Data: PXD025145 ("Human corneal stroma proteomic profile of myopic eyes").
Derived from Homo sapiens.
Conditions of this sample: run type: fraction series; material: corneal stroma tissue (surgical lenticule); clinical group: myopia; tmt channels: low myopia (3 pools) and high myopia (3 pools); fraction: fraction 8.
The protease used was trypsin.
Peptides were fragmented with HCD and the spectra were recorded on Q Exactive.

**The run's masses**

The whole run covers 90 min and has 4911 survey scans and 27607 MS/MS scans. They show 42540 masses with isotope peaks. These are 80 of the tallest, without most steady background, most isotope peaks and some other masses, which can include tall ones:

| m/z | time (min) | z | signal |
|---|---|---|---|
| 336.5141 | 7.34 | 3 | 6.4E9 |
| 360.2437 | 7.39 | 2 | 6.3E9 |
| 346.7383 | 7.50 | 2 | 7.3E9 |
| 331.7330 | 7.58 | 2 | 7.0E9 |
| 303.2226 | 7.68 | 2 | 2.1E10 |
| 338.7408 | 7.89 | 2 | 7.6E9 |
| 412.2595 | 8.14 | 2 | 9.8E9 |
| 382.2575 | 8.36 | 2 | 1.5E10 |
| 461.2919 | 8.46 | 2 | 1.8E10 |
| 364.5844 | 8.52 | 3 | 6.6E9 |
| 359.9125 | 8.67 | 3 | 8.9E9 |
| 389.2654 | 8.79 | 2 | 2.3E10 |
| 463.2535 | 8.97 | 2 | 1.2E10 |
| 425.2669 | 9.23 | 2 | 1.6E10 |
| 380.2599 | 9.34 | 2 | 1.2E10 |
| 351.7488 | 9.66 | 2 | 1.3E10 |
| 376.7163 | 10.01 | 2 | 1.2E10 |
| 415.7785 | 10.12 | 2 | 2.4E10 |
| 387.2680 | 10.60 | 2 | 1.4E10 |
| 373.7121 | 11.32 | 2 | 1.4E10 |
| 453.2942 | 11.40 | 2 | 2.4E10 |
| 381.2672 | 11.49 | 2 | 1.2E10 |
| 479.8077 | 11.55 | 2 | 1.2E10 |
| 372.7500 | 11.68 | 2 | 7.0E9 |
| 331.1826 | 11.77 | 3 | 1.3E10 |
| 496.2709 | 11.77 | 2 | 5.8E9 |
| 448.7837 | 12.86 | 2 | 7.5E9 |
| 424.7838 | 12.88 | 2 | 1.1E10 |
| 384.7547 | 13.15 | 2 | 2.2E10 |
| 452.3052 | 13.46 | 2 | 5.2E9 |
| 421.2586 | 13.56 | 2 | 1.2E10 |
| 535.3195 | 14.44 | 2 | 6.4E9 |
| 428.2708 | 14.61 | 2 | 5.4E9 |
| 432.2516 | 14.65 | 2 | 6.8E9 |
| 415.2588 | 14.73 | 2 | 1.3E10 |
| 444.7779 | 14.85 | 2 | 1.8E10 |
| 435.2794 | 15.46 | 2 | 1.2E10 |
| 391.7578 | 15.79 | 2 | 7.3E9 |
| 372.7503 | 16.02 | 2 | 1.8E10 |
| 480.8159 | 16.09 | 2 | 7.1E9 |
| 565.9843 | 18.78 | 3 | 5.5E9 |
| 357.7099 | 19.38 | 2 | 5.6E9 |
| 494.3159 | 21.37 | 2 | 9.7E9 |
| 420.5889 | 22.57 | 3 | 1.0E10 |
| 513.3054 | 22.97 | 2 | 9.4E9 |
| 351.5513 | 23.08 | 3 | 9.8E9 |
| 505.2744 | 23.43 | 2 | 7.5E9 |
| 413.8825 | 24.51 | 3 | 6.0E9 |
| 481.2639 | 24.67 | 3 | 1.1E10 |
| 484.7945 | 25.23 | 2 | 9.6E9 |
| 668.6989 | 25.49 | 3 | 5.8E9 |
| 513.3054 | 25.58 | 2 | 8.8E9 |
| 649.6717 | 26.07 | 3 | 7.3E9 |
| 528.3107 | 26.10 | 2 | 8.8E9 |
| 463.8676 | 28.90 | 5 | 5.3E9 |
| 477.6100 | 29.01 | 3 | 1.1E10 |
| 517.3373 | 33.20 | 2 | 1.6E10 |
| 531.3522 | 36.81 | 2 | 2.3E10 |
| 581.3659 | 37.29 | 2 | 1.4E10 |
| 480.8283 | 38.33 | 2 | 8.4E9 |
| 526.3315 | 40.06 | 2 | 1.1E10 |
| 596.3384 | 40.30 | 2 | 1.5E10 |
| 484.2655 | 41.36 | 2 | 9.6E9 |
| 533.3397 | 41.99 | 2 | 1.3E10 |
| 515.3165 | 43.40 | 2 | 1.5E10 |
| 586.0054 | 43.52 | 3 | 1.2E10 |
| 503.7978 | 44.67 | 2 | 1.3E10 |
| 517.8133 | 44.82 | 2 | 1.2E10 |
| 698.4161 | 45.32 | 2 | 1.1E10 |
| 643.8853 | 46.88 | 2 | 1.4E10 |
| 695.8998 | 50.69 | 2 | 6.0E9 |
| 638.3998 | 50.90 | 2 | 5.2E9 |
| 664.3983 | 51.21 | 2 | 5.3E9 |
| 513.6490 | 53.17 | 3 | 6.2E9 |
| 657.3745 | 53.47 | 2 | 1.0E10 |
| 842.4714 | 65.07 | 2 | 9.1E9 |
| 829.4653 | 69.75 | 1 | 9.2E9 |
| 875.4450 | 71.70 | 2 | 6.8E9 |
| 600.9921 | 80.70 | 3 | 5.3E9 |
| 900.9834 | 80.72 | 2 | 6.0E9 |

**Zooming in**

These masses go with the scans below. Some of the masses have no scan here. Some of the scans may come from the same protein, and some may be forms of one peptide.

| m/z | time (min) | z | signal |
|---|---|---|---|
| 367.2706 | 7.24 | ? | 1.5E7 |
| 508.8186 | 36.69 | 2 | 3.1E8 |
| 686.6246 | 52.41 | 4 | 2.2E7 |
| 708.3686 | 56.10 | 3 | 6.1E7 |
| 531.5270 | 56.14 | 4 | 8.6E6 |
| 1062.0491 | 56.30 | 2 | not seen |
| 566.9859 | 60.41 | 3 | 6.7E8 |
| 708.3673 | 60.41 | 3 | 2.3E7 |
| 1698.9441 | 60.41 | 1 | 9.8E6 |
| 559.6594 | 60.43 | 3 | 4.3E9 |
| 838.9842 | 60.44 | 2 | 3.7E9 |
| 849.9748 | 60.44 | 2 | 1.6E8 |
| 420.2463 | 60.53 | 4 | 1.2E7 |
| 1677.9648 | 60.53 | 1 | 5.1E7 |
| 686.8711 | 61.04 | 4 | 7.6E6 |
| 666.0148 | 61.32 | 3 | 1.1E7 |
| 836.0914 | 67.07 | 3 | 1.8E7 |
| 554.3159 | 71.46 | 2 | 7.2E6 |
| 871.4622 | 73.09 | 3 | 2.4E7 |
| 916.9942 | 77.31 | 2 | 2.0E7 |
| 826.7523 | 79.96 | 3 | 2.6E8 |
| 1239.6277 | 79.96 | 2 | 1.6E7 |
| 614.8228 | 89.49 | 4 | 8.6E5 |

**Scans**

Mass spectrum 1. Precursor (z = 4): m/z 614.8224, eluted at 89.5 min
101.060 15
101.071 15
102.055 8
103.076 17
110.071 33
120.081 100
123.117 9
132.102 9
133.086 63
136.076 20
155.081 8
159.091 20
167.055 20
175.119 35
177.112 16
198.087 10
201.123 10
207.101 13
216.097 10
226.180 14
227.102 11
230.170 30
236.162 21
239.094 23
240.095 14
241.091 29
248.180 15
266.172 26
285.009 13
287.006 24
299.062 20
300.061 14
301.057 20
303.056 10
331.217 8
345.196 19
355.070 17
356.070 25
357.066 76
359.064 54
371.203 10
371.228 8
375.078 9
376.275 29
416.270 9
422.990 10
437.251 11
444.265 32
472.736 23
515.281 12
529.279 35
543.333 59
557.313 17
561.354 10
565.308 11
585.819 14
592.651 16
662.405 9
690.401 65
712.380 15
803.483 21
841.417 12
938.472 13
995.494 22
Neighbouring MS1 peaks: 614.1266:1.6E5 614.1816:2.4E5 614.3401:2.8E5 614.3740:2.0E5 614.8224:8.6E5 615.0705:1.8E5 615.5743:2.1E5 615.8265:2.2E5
ID: (tmt)-DVVFLIDGSQSAGPEFQYVR
Confidence: very strong
Source protein: Collagen alpha-3(VI) chain (COL6A3, P12111)
Annotated peaks:
| m/z | ion |
|---|---|
| 175.119 | y1 |
| 437.251 | y3 |
| 565.308 | y4 |
| 712.380 | y5 |
| 841.417 | y6 |
| 938.472 | y7 |
| 995.494 | y8 |
| 345.196 | b1 |
| 444.265 | b2 |
| 543.333 | b3 |
| 690.401 | b4 |
| 803.483 | b5 |
| 416.270 | a2 |
| 662.405 | a4 |
| 198.087 | int(SAG-18) |
| 216.097 | int(SAG) |
| 101.071 | Imm-Q |
| 102.055 | Imm-E |
| 120.081 | Imm-F |
| 136.076 | Imm-Y |
| 230.170 | intact tag |

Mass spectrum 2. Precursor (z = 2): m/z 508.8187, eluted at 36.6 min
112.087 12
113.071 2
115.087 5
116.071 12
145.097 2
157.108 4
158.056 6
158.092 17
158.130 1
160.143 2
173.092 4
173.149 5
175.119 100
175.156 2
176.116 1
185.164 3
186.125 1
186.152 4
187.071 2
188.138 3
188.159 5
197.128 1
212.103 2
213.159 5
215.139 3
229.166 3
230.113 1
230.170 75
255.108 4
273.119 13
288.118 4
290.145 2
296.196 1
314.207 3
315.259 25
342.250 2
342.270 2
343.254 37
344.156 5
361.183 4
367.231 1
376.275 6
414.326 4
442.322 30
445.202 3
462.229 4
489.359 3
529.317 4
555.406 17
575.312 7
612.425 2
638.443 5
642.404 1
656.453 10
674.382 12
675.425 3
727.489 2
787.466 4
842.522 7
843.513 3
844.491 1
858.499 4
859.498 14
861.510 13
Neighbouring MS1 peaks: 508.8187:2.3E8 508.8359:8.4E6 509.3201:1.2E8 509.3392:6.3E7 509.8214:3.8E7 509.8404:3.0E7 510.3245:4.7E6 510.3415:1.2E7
ID: (tmt)-IVLTADR
Confidence: very strong
Source protein: Collagen alpha-3(VI) chain (COL6A3, P12111)
Annotated peaks:
| m/z | ion |
|---|---|
| 175.119 | y1 |
| 290.145 | y2 |
| 361.183 | y3 |
| 462.229 | y4 |
| 575.312 | y5 |
| 674.382 | y6 |
| 343.254 | b1 |
| 442.322 | b2 |
| 555.406 | b3 |
| 656.453 | b4 |
| 727.489 | b5 |
| 842.522 | b6 |
| 157.108 | y1-18 |
| 158.092 | y1-17 |
| 273.119 | y2-17 |
| 344.156 | y3-17 |
| 445.202 | y4-17 |
| 638.443 | b4-18 |
| 315.259 | a1 |
| 414.326 | a2 |
| 145.097 | int(TA-28) |
| 173.092 | int(TA) |
| 185.164 | int(VL-28) |
| 187.071 | int(AD) |
| 197.128 | int(LT-18) |
| 213.159 | int(VL) |
| 215.139 | int(LT) |
| 288.118 | int(TAD) |
| 296.196 | int(VLT-18) |
| 314.207 | int(VLT) |
| 112.087 | Imm-R-17 |
| 230.170 | intact tag |

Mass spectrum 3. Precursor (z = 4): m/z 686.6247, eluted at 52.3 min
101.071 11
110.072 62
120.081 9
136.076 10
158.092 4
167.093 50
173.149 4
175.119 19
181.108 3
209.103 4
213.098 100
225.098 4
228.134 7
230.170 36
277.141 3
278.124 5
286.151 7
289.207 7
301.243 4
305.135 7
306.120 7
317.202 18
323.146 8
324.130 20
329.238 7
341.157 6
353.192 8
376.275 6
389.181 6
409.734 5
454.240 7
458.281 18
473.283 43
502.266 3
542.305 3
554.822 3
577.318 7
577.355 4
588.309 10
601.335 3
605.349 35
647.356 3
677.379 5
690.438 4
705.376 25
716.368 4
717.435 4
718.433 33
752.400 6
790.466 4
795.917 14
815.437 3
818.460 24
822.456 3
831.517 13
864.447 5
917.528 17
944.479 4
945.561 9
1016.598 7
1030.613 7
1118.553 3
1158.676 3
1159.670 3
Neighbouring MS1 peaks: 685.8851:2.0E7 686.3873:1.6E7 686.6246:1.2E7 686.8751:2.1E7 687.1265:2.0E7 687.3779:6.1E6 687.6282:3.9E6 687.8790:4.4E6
ID: (tmt)-VEFLLNAHSSK(tmt)DEVQN(deam)AVQR
Confidence: strong
Source protein: Collagen alpha-3(VI) chain (COL6A3, P12111)
Annotated peaks:
| m/z | ion |
|---|---|
| 175.119 | y1 |
| 473.283 | y4 |
| 588.309 | y5 |
| 716.368 | y6 |
| 815.437 | y7 |
| 944.479 | y8 |
| 752.400 | y11(2+) |
| 795.917 | y12(2+) |
| 864.447 | y13(2+) |
| 329.238 | b1 |
| 458.281 | b2 |
| 605.349 | b3 |
| 718.433 | b4 |
| 831.517 | b5 |
| 945.561 | b6 |
| 1016.598 | b7 |
| 158.092 | y1-17 |
| 286.151 | y2-17 |
| 301.243 | a1 |
| 577.355 | a3 |
| 690.438 | a4 |
| 181.108 | int(AH-28) |
| 209.103 | int(AH) |
| 225.098 | int(HS) |
| 228.134 | int(LN) |
| 323.146 | int(NAH) |
| 647.356 | int(SSK(tmt)D) |
| 101.071 | Imm-Q |
| 110.072 | Imm-H |
| 120.081 | Imm-F |
| 230.170 | intact tag |

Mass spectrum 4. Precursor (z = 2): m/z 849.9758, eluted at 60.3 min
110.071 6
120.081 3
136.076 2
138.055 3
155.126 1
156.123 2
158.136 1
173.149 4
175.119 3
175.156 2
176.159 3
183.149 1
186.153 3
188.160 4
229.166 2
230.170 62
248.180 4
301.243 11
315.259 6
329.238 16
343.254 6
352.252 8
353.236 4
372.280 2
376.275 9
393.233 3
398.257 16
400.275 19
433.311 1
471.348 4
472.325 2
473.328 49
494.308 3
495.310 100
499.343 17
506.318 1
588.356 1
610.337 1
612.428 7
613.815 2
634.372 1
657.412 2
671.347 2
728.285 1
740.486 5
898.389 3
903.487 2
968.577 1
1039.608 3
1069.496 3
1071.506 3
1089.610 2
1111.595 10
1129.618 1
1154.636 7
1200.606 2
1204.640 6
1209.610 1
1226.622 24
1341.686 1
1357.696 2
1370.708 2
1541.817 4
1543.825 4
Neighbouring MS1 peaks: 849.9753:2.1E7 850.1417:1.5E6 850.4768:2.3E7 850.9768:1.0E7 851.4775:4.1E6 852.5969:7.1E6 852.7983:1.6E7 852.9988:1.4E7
ID: (tmt)-VAVIQFSDDPK(tmt) with a sodium ion in place of a proton (+21.982 Da) (unlocalised)
Confidence: strong
Source protein: Collagen alpha-3(VI) chain (COL6A3, P12111)
Annotated peaks:
| m/z | ion |
|---|---|
| 376.275 | y1 |
| 473.328 | y2 |
| 588.356 | y3 |
| 1200.606 | y8 |
| 1370.708 | y10 |
| 329.238 | b1 |
| 400.275 | b2 |
| 499.343 | b3 |
| 612.428 | b4 |
| 740.486 | b5 |
| 1111.595 | b8 |
| 1226.622 | b9 |
| 301.243 | a1 |
| 372.280 | a2 |
| 471.348 | a3 |
| 120.081 | Imm-F |
| 230.170 | intact tag |

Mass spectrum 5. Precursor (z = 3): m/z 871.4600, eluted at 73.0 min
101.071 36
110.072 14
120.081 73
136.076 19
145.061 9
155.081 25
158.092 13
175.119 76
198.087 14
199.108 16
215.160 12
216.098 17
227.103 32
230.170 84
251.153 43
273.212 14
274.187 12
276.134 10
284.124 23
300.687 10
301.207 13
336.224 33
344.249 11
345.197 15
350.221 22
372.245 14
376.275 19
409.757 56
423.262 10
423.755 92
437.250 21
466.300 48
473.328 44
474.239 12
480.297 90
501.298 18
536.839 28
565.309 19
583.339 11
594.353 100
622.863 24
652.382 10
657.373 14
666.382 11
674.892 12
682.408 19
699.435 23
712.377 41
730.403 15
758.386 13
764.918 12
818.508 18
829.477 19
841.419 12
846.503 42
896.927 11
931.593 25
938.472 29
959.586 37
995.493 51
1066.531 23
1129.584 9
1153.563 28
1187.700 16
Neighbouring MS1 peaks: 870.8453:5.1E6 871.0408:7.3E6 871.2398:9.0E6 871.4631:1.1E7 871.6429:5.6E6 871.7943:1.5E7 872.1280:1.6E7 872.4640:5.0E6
Relative to scan 1, this peptide measures about 156.10 Da heavier. Shared peaks include scan 1's y1, y3, y4, y5, y6, y7 and y8. Moved by the same mass: scan 1's b1 to 501.298 (b2 here), b3 to 699.435 (b4 here), b4 to 846.503 (b5 here), b5 to 959.586 (b6 here).
ID: (tmt)-RDVVFLIDGSQSAGPEFQYVR
Confidence: very strong
Source protein: Collagen alpha-3(VI) chain (COL6A3, P12111)
Annotated peaks:
| m/z | ion |
|---|---|
| 175.119 | y1 |
| 274.187 | y2 |
| 437.250 | y3 |
| 565.309 | y4 |
| 712.377 | y5 |
| 841.419 | y6 |
| 938.472 | y7 |
| 995.493 | y8 |
| 1066.531 | y9 |
| 1153.563 | y10 |
| 501.298 | b2 |
| 251.153 | b2(2+) |
| 300.687 | b3(2+) |
| 699.435 | b4 |
| 350.221 | b4(2+) |
| 846.503 | b5 |
| 423.755 | b5(2+) |
| 959.586 | b6 |
| 480.297 | b6(2+) |
| 536.839 | b7(2+) |
| 1187.700 | b8 |
| 594.353 | b8(2+) |
| 622.863 | b9(2+) |
| 666.382 | b10(2+) |
| 730.403 | b11(2+) |
| 158.092 | y1-17 |
| 583.339 | b3-17 |
| 682.408 | b4-17 |
| 829.477 | b5-17 |
| 657.373 | b10-18(2+) |
| 764.918 | b12-18(2+) |
| 818.508 | a5 |
| 931.593 | a6 |
| 145.061 | int(GS) |
| 155.081 | int(GP) |
| 198.087 | int(SQ-18) |
| 199.108 | int(PE-28) |
| 216.098 | int(SQ) |
| 227.103 | int(PE) |
| 276.134 | int(FQ) |
| 284.124 | int(GPE) |
| 101.071 | Imm-Q |
| 120.081 | Imm-F |
| 136.076 | Imm-Y |
| 230.170 | intact tag |

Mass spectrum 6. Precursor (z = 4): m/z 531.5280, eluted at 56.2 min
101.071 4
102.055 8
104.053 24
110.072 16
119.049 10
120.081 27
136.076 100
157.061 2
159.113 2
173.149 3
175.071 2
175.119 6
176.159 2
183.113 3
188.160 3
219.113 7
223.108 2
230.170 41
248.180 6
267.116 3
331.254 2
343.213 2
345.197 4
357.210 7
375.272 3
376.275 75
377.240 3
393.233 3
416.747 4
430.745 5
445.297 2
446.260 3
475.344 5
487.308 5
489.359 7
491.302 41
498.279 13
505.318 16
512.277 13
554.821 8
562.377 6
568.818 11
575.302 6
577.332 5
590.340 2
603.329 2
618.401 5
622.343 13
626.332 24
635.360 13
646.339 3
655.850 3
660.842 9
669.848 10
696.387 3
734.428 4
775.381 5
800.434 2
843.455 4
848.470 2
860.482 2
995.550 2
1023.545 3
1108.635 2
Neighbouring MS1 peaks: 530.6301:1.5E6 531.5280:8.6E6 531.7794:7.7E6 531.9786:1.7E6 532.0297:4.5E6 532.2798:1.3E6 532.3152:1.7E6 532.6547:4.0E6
ID: (tmt)-TRPEFYLN(deam)SYMN(deam)K(tmt)
Confidence: very strong
Source protein: Collagen alpha-3(VI) chain (COL6A3, P12111)
Annotated peaks:
| m/z | ion |
|---|---|
| 376.275 | y1 |
| 491.302 | y2 |
| 622.343 | y3 |
| 357.210 | b4(2+) |
| 860.482 | b5 |
| 430.745 | b5(2+) |
| 1023.545 | b6 |
| 512.277 | b6(2+) |
| 568.818 | b7(2+) |
| 626.332 | b8(2+) |
| 669.848 | b9(2+) |
| 696.387 | b4-17 |
| 843.455 | b5-17 |
| 660.842 | b9-18(2+) |
| 995.550 | a6 |
| 102.055 | Imm-E |
| 104.053 | Imm-M |
| 120.081 | Imm-F |
| 136.076 | Imm-Y |
| 230.170 | intact tag |

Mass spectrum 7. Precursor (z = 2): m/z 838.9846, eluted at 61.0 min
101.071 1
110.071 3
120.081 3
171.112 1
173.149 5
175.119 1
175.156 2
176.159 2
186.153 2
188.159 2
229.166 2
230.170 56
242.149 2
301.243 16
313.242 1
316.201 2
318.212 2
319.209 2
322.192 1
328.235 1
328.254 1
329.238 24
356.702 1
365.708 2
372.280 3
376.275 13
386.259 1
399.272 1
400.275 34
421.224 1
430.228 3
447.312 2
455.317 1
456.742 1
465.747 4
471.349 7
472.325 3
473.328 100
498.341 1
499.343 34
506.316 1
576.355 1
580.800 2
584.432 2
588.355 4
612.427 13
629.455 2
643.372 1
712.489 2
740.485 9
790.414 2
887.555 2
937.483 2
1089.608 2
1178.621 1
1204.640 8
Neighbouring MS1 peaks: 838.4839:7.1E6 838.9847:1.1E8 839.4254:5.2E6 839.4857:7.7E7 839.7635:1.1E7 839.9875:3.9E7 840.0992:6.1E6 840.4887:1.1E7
Relative to scan 4, the neutral mass is about 21.98 Da lighter. Recurring here: scan 4's b1, b2, b3, b4, b5, y1, y2 and y3. Moved by the same mass: that scan's b8 to 1089.608, b9 to 1204.640, y8 to 1178.621.
ID: (tmt)-VAVIQFSDDPK(tmt)
Confidence: very strong
Source protein: Collagen alpha-3(VI) chain (COL6A3, P12111)
Annotated peaks:
| m/z | ion |
|---|---|
| 376.275 | y1 |
| 473.328 | y2 |
| 588.355 | y3 |
| 790.414 | y5 |
| 937.483 | y6 |
| 1178.621 | y8 |
| 329.238 | b1 |
| 400.275 | b2 |
| 499.343 | b3 |
| 612.427 | b4 |
| 740.485 | b5 |
| 887.555 | b6 |
| 1089.608 | b8 |
| 1204.640 | b9 |
| 455.317 | y2-18 |
| 301.243 | a1 |
| 372.280 | a2 |
| 471.349 | a3 |
| 584.432 | a4 |
| 712.489 | a5 |
| 171.112 | int(AV) |
| 242.149 | int(IQ) |
| 101.071 | Imm-Q |
| 120.081 | Imm-F |
| 230.170 | intact tag |

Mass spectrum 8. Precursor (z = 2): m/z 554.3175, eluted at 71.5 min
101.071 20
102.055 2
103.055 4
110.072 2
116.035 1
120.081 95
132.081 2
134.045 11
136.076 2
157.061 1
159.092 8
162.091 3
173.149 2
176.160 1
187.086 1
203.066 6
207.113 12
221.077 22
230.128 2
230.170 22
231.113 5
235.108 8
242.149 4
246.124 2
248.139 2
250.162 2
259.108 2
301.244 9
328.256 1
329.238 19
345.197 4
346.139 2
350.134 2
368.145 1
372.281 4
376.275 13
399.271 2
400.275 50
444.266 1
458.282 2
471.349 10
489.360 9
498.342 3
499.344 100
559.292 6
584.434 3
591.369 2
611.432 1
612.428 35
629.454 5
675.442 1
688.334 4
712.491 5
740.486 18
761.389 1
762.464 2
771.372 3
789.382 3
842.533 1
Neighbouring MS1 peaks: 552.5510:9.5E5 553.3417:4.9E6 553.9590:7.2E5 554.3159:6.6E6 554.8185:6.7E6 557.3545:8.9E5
Compared with scan 7, the neutral mass is about 569.33 Da lighter. Recurring here: scan 7's b1, b2, b3, b4 and b5. Shifted by that mass: scan 7's y5 to 221.077 (y2 here), y6 to 368.145 (y3 here).
ID: (tmt)-VAVIQFSD
Confidence: very strong
Source protein: Collagen alpha-3(VI) chain (COL6A3, P12111)
Annotated peaks:
| m/z | ion |
|---|---|
| 134.045 | y1 |
| 221.077 | y2 |
| 368.145 | y3 |
| 329.238 | b1 |
| 400.275 | b2 |
| 499.344 | b3 |
| 612.428 | b4 |
| 740.486 | b5 |
| 116.035 | y1-18 |
| 203.066 | y2-18 |
| 350.134 | y3-18 |
| 761.389 | y7-18 |
| 301.244 | a1 |
| 372.281 | a2 |
| 471.349 | a3 |
| 584.434 | a4 |
| 712.491 | a5 |
| 207.113 | int(FS-28) |
| 235.108 | int(FS) |
| 242.149 | int(IQ) |
| 101.071 | Imm-Q |
| 120.081 | Imm-F |
| 230.170 | intact tag |

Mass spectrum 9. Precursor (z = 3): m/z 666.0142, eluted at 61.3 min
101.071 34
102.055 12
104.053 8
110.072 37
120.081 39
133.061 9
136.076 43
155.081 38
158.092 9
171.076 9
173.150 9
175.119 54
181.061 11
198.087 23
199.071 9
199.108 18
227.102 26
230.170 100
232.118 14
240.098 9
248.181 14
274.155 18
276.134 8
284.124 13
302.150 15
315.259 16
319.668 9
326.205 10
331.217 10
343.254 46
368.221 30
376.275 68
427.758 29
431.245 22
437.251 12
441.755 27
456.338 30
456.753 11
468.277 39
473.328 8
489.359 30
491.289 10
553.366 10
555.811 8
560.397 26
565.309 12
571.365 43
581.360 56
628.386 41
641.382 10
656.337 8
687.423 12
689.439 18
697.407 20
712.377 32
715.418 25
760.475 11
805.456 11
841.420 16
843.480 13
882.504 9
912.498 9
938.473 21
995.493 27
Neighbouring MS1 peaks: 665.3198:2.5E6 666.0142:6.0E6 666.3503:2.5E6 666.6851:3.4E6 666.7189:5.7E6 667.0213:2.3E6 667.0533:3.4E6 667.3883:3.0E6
Compared with scan 1, this peptide measures about 460.24 Da lighter. Shared peaks include scan 1's y1, y3, y4, y5, y6, y7 and y8.
ID: (tmt)-LIDGSQSAGPEFQYVR
Confidence: very strong
Source protein: Collagen alpha-3(VI) chain (COL6A3, P12111)
Annotated peaks:
| m/z | ion |
|---|---|
| 175.119 | y1 |
| 437.251 | y3 |
| 565.309 | y4 |
| 712.377 | y5 |
| 841.420 | y6 |
| 938.473 | y7 |
| 995.493 | y8 |
| 343.254 | b1 |
| 456.338 | b2 |
| 571.365 | b3 |
| 628.386 | b4 |
| 715.418 | b5 |
| 843.480 | b6 |
| 158.092 | y1-17 |
| 697.407 | b5-18 |
| 912.498 | b7-18 |
| 315.259 | a1 |
| 687.423 | a5 |
| 284.124 | int(GPE) |
| 101.071 | Imm-Q |
| 102.055 | Imm-E |
| 120.081 | Imm-F |
| 136.076 | Imm-Y |
| 230.170 | intact tag |

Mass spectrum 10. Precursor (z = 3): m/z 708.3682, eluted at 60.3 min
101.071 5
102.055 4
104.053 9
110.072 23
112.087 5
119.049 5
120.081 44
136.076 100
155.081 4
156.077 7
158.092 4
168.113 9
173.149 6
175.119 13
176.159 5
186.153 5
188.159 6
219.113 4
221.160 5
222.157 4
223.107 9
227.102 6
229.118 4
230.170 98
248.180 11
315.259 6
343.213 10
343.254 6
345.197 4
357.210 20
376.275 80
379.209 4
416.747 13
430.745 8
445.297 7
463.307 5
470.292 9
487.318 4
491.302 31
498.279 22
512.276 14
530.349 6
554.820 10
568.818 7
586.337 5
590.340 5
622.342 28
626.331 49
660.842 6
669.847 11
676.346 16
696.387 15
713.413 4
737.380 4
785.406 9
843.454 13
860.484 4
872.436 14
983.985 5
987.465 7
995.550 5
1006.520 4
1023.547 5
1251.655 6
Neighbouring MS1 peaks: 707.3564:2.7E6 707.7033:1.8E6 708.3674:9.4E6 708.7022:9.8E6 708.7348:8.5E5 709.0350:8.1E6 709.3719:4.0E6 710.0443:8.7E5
The same neutral mass as scan 6, in a different charge state, but 4 min later. Recurring here: scan 6's b6, b6(2+), b7(2+), b8(2+), b9(2+), y1, y2 and y3.
ID: (tmt)-TRPEFYLN(deam)SYMN(deam)K(tmt)
Confidence: very strong
Source protein: Collagen alpha-3(VI) chain (COL6A3, P12111)
Annotated peaks:
| m/z | ion |
|---|---|
| 376.275 | y1 |
| 491.302 | y2 |
| 622.342 | y3 |
| 785.406 | y4 |
| 872.436 | y5 |
| 987.465 | y6 |
| 487.318 | b2 |
| 713.413 | b4 |
| 357.210 | b4(2+) |
| 860.484 | b5 |
| 430.745 | b5(2+) |
| 1023.547 | b6 |
| 512.276 | b6(2+) |
| 568.818 | b7(2+) |
| 1251.655 | b8 |
| 626.331 | b8(2+) |
| 669.847 | b9(2+) |
| 470.292 | b2-17 |
| 696.387 | b4-17 |
| 843.454 | b5-17 |
| 1006.520 | b6-17 |
| 660.842 | b9-18(2+) |
| 995.550 | a6 |
| 227.102 | int(PE) |
| 229.118 | int(LN(deam)) |
| 102.055 | Imm-E |
| 104.053 | Imm-M |
| 112.087 | Imm-R-17 |
| 120.081 | Imm-F |
| 136.076 | Imm-Y |
| 230.170 | intact tag |

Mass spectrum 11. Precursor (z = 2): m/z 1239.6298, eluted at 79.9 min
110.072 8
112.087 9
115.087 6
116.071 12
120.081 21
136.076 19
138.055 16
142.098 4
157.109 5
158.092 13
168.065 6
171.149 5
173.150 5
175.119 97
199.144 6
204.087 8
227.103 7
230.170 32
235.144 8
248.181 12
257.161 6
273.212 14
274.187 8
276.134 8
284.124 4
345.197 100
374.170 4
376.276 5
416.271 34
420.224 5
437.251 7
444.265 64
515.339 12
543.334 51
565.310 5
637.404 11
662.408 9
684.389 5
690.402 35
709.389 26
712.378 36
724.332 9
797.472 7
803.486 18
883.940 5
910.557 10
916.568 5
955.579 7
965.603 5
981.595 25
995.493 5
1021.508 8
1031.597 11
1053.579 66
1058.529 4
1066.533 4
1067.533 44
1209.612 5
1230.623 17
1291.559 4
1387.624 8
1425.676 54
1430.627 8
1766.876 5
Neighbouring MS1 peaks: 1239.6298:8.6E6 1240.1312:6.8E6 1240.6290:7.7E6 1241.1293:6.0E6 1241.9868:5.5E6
Compared with scan 1, this peptide measures about 21.98 Da heavier. Recurring here: that scan's b3, b4, b5, y1, y3, y4, y5 and y8.
ID: (tmt)-DVVFLIDGSQSAGPEFQYVR + a sodium ion in place of a proton (+21.982 Da) (site open)
Confidence: strong
Source protein: Collagen alpha-3(VI) chain (COL6A3, P12111)
Annotated peaks:
| m/z | ion |
|---|---|
| 175.119 | y1 |
| 274.187 | y2 |
| 437.251 | y3 |
| 565.310 | y4 |
| 712.378 | y5 |
| 995.493 | y8 |
| 1066.533 | y9 |
| 1425.676 | y13 |
| 1067.533 | y19(2+) |
| 345.197 | b1 |
| 444.265 | b2 |
| 543.334 | b3 |
| 690.402 | b4 |
| 803.486 | b5 |
| 916.568 | b6 |
| 1053.579 | b7 |
| 1766.876 | b15 |
| 157.109 | y1-18 |
| 158.092 | y1-17 |
| 257.161 | y2-17 |
| 420.224 | y3-17 |
| 1058.529 | y19-18(2+) |
| 416.271 | a2 |
| 515.339 | a3 |
| 662.408 | a4 |
| 1230.623 | p-18(2+) |
| 171.149 | int(VV-28) |
| 199.144 | int(VV) |
| 227.103 | int(PE) |
| 276.134 | int(FQ) |
| 284.124 | int(GPE) |
| 374.170 | int(PEF) |
| 112.087 | Imm-R-17 |
| 120.081 | Imm-F |
| 136.076 | Imm-Y |
| 230.170 | intact tag |

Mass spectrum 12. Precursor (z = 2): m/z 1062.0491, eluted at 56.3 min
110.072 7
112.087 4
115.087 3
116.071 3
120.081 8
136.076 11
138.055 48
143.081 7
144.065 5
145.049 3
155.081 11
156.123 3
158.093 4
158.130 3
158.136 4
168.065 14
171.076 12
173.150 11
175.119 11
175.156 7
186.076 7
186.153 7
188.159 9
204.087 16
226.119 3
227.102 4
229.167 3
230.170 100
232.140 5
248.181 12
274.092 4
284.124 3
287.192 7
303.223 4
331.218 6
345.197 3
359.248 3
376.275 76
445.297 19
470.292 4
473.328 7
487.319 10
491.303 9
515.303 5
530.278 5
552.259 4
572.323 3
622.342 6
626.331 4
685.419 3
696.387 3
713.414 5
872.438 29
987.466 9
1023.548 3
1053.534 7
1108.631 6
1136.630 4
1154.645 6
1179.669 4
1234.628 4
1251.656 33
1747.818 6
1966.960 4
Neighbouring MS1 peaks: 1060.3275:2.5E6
The same neutral mass as scan 6, at another charge and at about the same time. Recurring here: that scan's b6, b8(2+), y1, y2 and y3.
ID: (tmt)-TRPEFYLN(deam)SYMN(deam)K(tmt)
Confidence: very strong
Source protein: Collagen alpha-3(VI) chain (COL6A3, P12111)
Annotated peaks:
| m/z | ion |
|---|---|
| 376.275 | y1 |
| 491.303 | y2 |
| 622.342 | y3 |
| 872.438 | y5 |
| 987.466 | y6 |
| 331.218 | b1 |
| 487.319 | b2 |
| 713.414 | b4 |
| 1023.548 | b6 |
| 1136.630 | b7 |
| 1251.656 | b8 |
| 626.331 | b8(2+) |
| 1747.818 | b12 |
| 359.248 | y1-17 |
| 470.292 | b2-17 |
| 696.387 | b4-17 |
| 1234.628 | b8-17 |
| 303.223 | a1 |
| 685.419 | a4 |
| 1108.631 | a7 |
| 1053.534 | p-17(2+) |
| 112.087 | Imm-R-17 |
| 120.081 | Imm-F |
| 136.076 | Imm-Y |
| 230.170 | intact tag |

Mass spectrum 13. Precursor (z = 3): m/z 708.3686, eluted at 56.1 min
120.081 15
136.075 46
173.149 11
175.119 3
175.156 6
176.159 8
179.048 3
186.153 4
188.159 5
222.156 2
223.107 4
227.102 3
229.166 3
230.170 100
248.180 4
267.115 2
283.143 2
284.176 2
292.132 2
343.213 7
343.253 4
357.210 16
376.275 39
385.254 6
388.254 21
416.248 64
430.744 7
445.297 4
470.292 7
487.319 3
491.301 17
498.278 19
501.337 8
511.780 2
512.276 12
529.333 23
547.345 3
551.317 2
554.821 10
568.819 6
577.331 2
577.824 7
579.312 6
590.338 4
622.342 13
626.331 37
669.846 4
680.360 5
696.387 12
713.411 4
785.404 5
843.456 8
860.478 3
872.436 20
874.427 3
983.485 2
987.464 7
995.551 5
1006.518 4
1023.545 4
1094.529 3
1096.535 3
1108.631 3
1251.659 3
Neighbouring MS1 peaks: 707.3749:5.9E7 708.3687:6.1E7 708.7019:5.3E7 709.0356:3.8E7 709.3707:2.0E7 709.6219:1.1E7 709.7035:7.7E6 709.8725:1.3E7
Same neutral mass as scan 12, at another charge and at about the same time. The peaks in common include scan 12's b6, b8, b8(2+), y1, y2, y3, y5 and y6.
ID: (tmt)-TRPEFYLN(deam)SYMN(deam)K(tmt)
Confidence: very strong
Source protein: Collagen alpha-3(VI) chain (COL6A3, P12111)
Annotated peaks:
| m/z | ion |
|---|---|
| 376.275 | y1 |
| 491.301 | y2 |
| 622.342 | y3 |
| 785.404 | y4 |
| 872.436 | y5 |
| 987.464 | y6 |
| 487.319 | b2 |
| 713.411 | b4 |
| 357.210 | b4(2+) |
| 860.478 | b5 |
| 430.744 | b5(2+) |
| 1023.545 | b6 |
| 512.276 | b6(2+) |
| 568.819 | b7(2+) |
| 1251.659 | b8 |
| 626.331 | b8(2+) |
| 669.846 | b9(2+) |
| 470.292 | b2-17 |
| 284.176 | b3-17(2+) |
| 696.387 | b4-17 |
| 843.456 | b5-17 |
| 1006.518 | b6-17 |
| 995.551 | a6 |
| 227.102 | int(PE) |
| 120.081 | Imm-F |
| 136.075 | Imm-Y |
| 230.170 | intact tag |

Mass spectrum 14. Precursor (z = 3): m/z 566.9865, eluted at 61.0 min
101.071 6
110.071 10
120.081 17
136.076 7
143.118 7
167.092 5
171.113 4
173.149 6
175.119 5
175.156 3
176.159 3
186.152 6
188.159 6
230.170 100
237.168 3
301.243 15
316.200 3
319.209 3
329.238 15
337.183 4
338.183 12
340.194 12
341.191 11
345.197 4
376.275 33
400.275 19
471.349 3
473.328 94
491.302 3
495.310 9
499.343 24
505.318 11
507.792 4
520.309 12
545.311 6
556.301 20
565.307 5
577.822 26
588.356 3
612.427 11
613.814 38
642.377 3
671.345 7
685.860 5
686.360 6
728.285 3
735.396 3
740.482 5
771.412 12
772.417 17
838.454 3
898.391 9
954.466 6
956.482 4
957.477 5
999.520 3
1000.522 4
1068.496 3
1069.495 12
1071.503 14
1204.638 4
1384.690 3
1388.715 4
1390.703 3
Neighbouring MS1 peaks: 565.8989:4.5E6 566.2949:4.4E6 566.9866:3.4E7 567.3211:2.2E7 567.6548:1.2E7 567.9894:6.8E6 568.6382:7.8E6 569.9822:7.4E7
Same neutral mass as scan 4, in a different charge state. Recurring here: scan 4's b1, b2, b3, b4, b5, y1, y2 and y3.
ID: (tmt)-VAVIQFSDDPK(tmt) and a sodium ion in place of a proton (+21.982 Da), position not fixed by the fragments
Confidence: strong
Source protein: Collagen alpha-3(VI) chain (COL6A3, P12111)
Annotated peaks:
| m/z | ion |
|---|---|
| 376.275 | y1 |
| 473.328 | y2 |
| 237.168 | y2(2+) |
| 588.356 | y3 |
| 685.860 | y10(2+) |
| 329.238 | b1 |
| 400.275 | b2 |
| 499.343 | b3 |
| 612.427 | b4 |
| 740.482 | b5 |
| 301.243 | a1 |
| 471.349 | a3 |
| 101.071 | Imm-Q |
| 120.081 | Imm-F |
| 230.170 | intact tag |
| 686.360 | y10(2+) iso1 |

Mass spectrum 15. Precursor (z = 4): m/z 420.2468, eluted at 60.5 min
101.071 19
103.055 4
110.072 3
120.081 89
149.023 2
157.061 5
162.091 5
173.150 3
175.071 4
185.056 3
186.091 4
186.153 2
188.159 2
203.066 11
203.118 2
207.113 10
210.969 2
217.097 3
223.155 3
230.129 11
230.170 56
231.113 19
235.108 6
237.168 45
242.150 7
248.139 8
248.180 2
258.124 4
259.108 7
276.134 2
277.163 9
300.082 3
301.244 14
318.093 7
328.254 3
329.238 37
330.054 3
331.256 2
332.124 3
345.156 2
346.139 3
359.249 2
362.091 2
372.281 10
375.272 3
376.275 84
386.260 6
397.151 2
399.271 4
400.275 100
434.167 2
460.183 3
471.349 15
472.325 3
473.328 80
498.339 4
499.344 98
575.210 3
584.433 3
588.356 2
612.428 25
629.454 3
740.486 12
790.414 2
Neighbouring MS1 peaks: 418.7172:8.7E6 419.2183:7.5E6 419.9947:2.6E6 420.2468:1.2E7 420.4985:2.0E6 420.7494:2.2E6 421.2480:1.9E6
ID: (tmt)-VAVIQFSDDPK(tmt) picked at isotope +1
Confidence: very strong
Source protein: Collagen alpha-3(VI) chain (COL6A3, P12111)
Annotated peaks:
| m/z | ion |
|---|---|
| 376.275 | y1 |
| 473.328 | y2 |
| 237.168 | y2(2+) |
| 588.356 | y3 |
| 790.414 | y5 |
| 329.238 | b1 |
| 400.275 | b2 |
| 499.344 | b3 |
| 612.428 | b4 |
| 740.486 | b5 |
| 359.249 | y1-17 |
| 301.244 | a1 |
| 372.281 | a2 |
| 471.349 | a3 |
| 584.433 | a4 |
| 175.071 | int(SD-28) |
| 185.056 | int(SD-18) |
| 203.066 | int(SD) |
| 207.113 | int(FS-28) |
| 217.097 | int(FS-18) |
| 235.108 | int(FS) |
| 242.150 | int(IQ) |
| 248.139 | int(QF-28) |
| 276.134 | int(QF) |
| 300.082 | int(SDD-18) |
| 318.093 | int(SDD) |
| 101.071 | Imm-Q |
| 120.081 | Imm-F |
| 230.170 | intact tag |

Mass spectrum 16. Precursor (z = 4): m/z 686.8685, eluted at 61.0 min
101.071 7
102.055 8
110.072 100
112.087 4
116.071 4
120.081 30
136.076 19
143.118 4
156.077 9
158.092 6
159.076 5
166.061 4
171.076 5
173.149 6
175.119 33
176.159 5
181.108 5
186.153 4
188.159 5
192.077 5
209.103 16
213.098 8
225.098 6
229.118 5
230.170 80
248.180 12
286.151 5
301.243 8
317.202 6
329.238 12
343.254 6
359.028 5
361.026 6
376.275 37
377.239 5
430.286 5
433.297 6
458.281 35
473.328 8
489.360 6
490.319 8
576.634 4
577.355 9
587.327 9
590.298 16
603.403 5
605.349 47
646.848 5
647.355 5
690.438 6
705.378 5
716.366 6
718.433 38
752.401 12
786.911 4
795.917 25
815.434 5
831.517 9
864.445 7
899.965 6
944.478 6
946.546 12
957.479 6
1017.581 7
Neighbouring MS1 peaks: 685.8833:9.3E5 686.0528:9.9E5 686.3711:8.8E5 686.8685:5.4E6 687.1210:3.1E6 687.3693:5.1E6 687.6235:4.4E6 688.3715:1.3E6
Against scan 3, this peptide measures about 0.98 Da heavier. Recurring here: scan 3's b5, y1, y6, y7, y8, y11(2+), y12(2+) and y13(2+). Moved by the same mass: scan 3's b6 to 946.546, b7 to 1017.581.
ID: (tmt)-VEFLLN(deam)AHSSK(tmt)DEVQ(deam)NAVQR
Confidence: strong
Other contenders: (tmt)-VEFLLN(deam)AHSSK(tmt)DEVQN(deam)AVQR (very weak)
The peaks do not settle the modification site.
Source protein: Collagen alpha-3(VI) chain (COL6A3, P12111)
Annotated peaks (first sequence):
| m/z | ion |
|---|---|
| 175.119 | y1 |
| 587.327 | y5 |
| 716.366 | y6 |
| 815.434 | y7 |
| 944.478 | y8 |
| 752.401 | y11(2+) |
| 795.917 | y12(2+) |
| 864.445 | y13(2+) |
| 576.634 | y13(3+) |
| 899.965 | y14(2+) |
| 957.479 | y15(2+) |
| 329.238 | b1 |
| 458.281 | b2 |
| 605.349 | b3 |
| 718.433 | b4 |
| 831.517 | b5 |
| 946.546 | b6 |
| 1017.581 | b7 |
| 158.092 | y1-17 |
| 286.151 | y2-17 |
| 786.911 | y12-18(2+) |
| 301.243 | a1 |
| 430.286 | a2 |
| 577.355 | a3 |
| 690.438 | a4 |
| 181.108 | int(AH-28) |
| 209.103 | int(AH) |
| 225.098 | int(HS) |
| 229.118 | int(LN(deam)) |
| 647.355 | int(SSK(tmt)D) |
| 101.071 | Imm-Q |
| 102.055 | Imm-E |
| 110.072 | Imm-H |
| 112.087 | Imm-R-17 |
| 120.081 | Imm-F |
| 230.170 | intact tag |

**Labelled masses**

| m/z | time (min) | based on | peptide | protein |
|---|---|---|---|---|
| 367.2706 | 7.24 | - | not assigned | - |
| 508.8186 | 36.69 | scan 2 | (tmt)-IVLTADR | COL6A3 |
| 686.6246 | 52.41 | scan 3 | (tmt)-VEFLLNAHSSK(tmt)DEVQN(deam)AVQR | COL6A3 |
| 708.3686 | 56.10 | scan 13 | (tmt)-TRPEFYLN(deam)SYMN(deam)K(tmt) | COL6A3 |
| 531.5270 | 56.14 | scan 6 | (tmt)-TRPEFYLN(deam)SYMN(deam)K(tmt) | COL6A3 |
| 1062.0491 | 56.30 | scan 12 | (tmt)-TRPEFYLN(deam)SYMN(deam)K(tmt) | COL6A3 |
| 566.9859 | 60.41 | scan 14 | (tmt)-VAVIQFSDDPK(tmt), carrying a sodium ion in place of a proton (+21.982 Da) at an undetermined site | COL6A3 |
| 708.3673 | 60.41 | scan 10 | (tmt)-TRPEFYLN(deam)SYMN(deam)K(tmt) | COL6A3 |
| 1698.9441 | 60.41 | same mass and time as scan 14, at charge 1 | (tmt)-VAVIQFSDDPK(tmt) with a sodium ion in place of a proton (+21.982 Da); the site is not settled | COL6A3 |
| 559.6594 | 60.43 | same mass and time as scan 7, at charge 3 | (tmt)-VAVIQFSDDPK(tmt) | COL6A3 |
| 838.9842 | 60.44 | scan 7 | (tmt)-VAVIQFSDDPK(tmt) | COL6A3 |
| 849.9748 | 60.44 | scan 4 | (tmt)-VAVIQFSDDPK(tmt) and a sodium ion in place of a proton (+21.982 Da), position not fixed by the fragments | COL6A3 |
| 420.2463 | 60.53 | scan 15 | (tmt)-VAVIQFSDDPK(tmt) picked at isotope +1 | COL6A3 |
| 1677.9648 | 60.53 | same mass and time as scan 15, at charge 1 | (tmt)-VAVIQFSDDPK(tmt) picked at isotope +1 | COL6A3 |
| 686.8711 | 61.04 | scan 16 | (tmt)-VEFLLN(deam)AHSSK(tmt)DEVQ(deam)NAVQR (site uncertain) | COL6A3 |
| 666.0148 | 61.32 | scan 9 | (tmt)-LIDGSQSAGPEFQYVR | COL6A3 |
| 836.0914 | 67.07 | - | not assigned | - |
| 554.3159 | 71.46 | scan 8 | (tmt)-VAVIQFSD | COL6A3 |
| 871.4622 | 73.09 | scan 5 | (tmt)-RDVVFLIDGSQSAGPEFQYVR | COL6A3 |
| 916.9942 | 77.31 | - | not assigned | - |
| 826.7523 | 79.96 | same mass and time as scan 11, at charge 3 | (tmt)-DVVFLIDGSQSAGPEFQYVR, carrying a sodium ion in place of a proton (+21.982 Da) at an undetermined site | COL6A3 |
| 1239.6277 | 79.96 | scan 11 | (tmt)-DVVFLIDGSQSAGPEFQYVR, carrying a sodium ion in place of a proton (+21.982 Da) at an undetermined site | COL6A3 |
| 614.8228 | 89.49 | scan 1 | (tmt)-DVVFLIDGSQSAGPEFQYVR | COL6A3 |

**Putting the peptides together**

- Scans 1, 2, 3, 4, 5, 6, 7, 8, 9, 10, 11, 12, 13, 14, 15 and 16: 8 peptides of Collagen alpha-3(VI) chain (COL6A3, P12111). These scans cover residues 1076-1088, 1137-1143, 1232-1252 and 1271-1301 of its 3177 residues.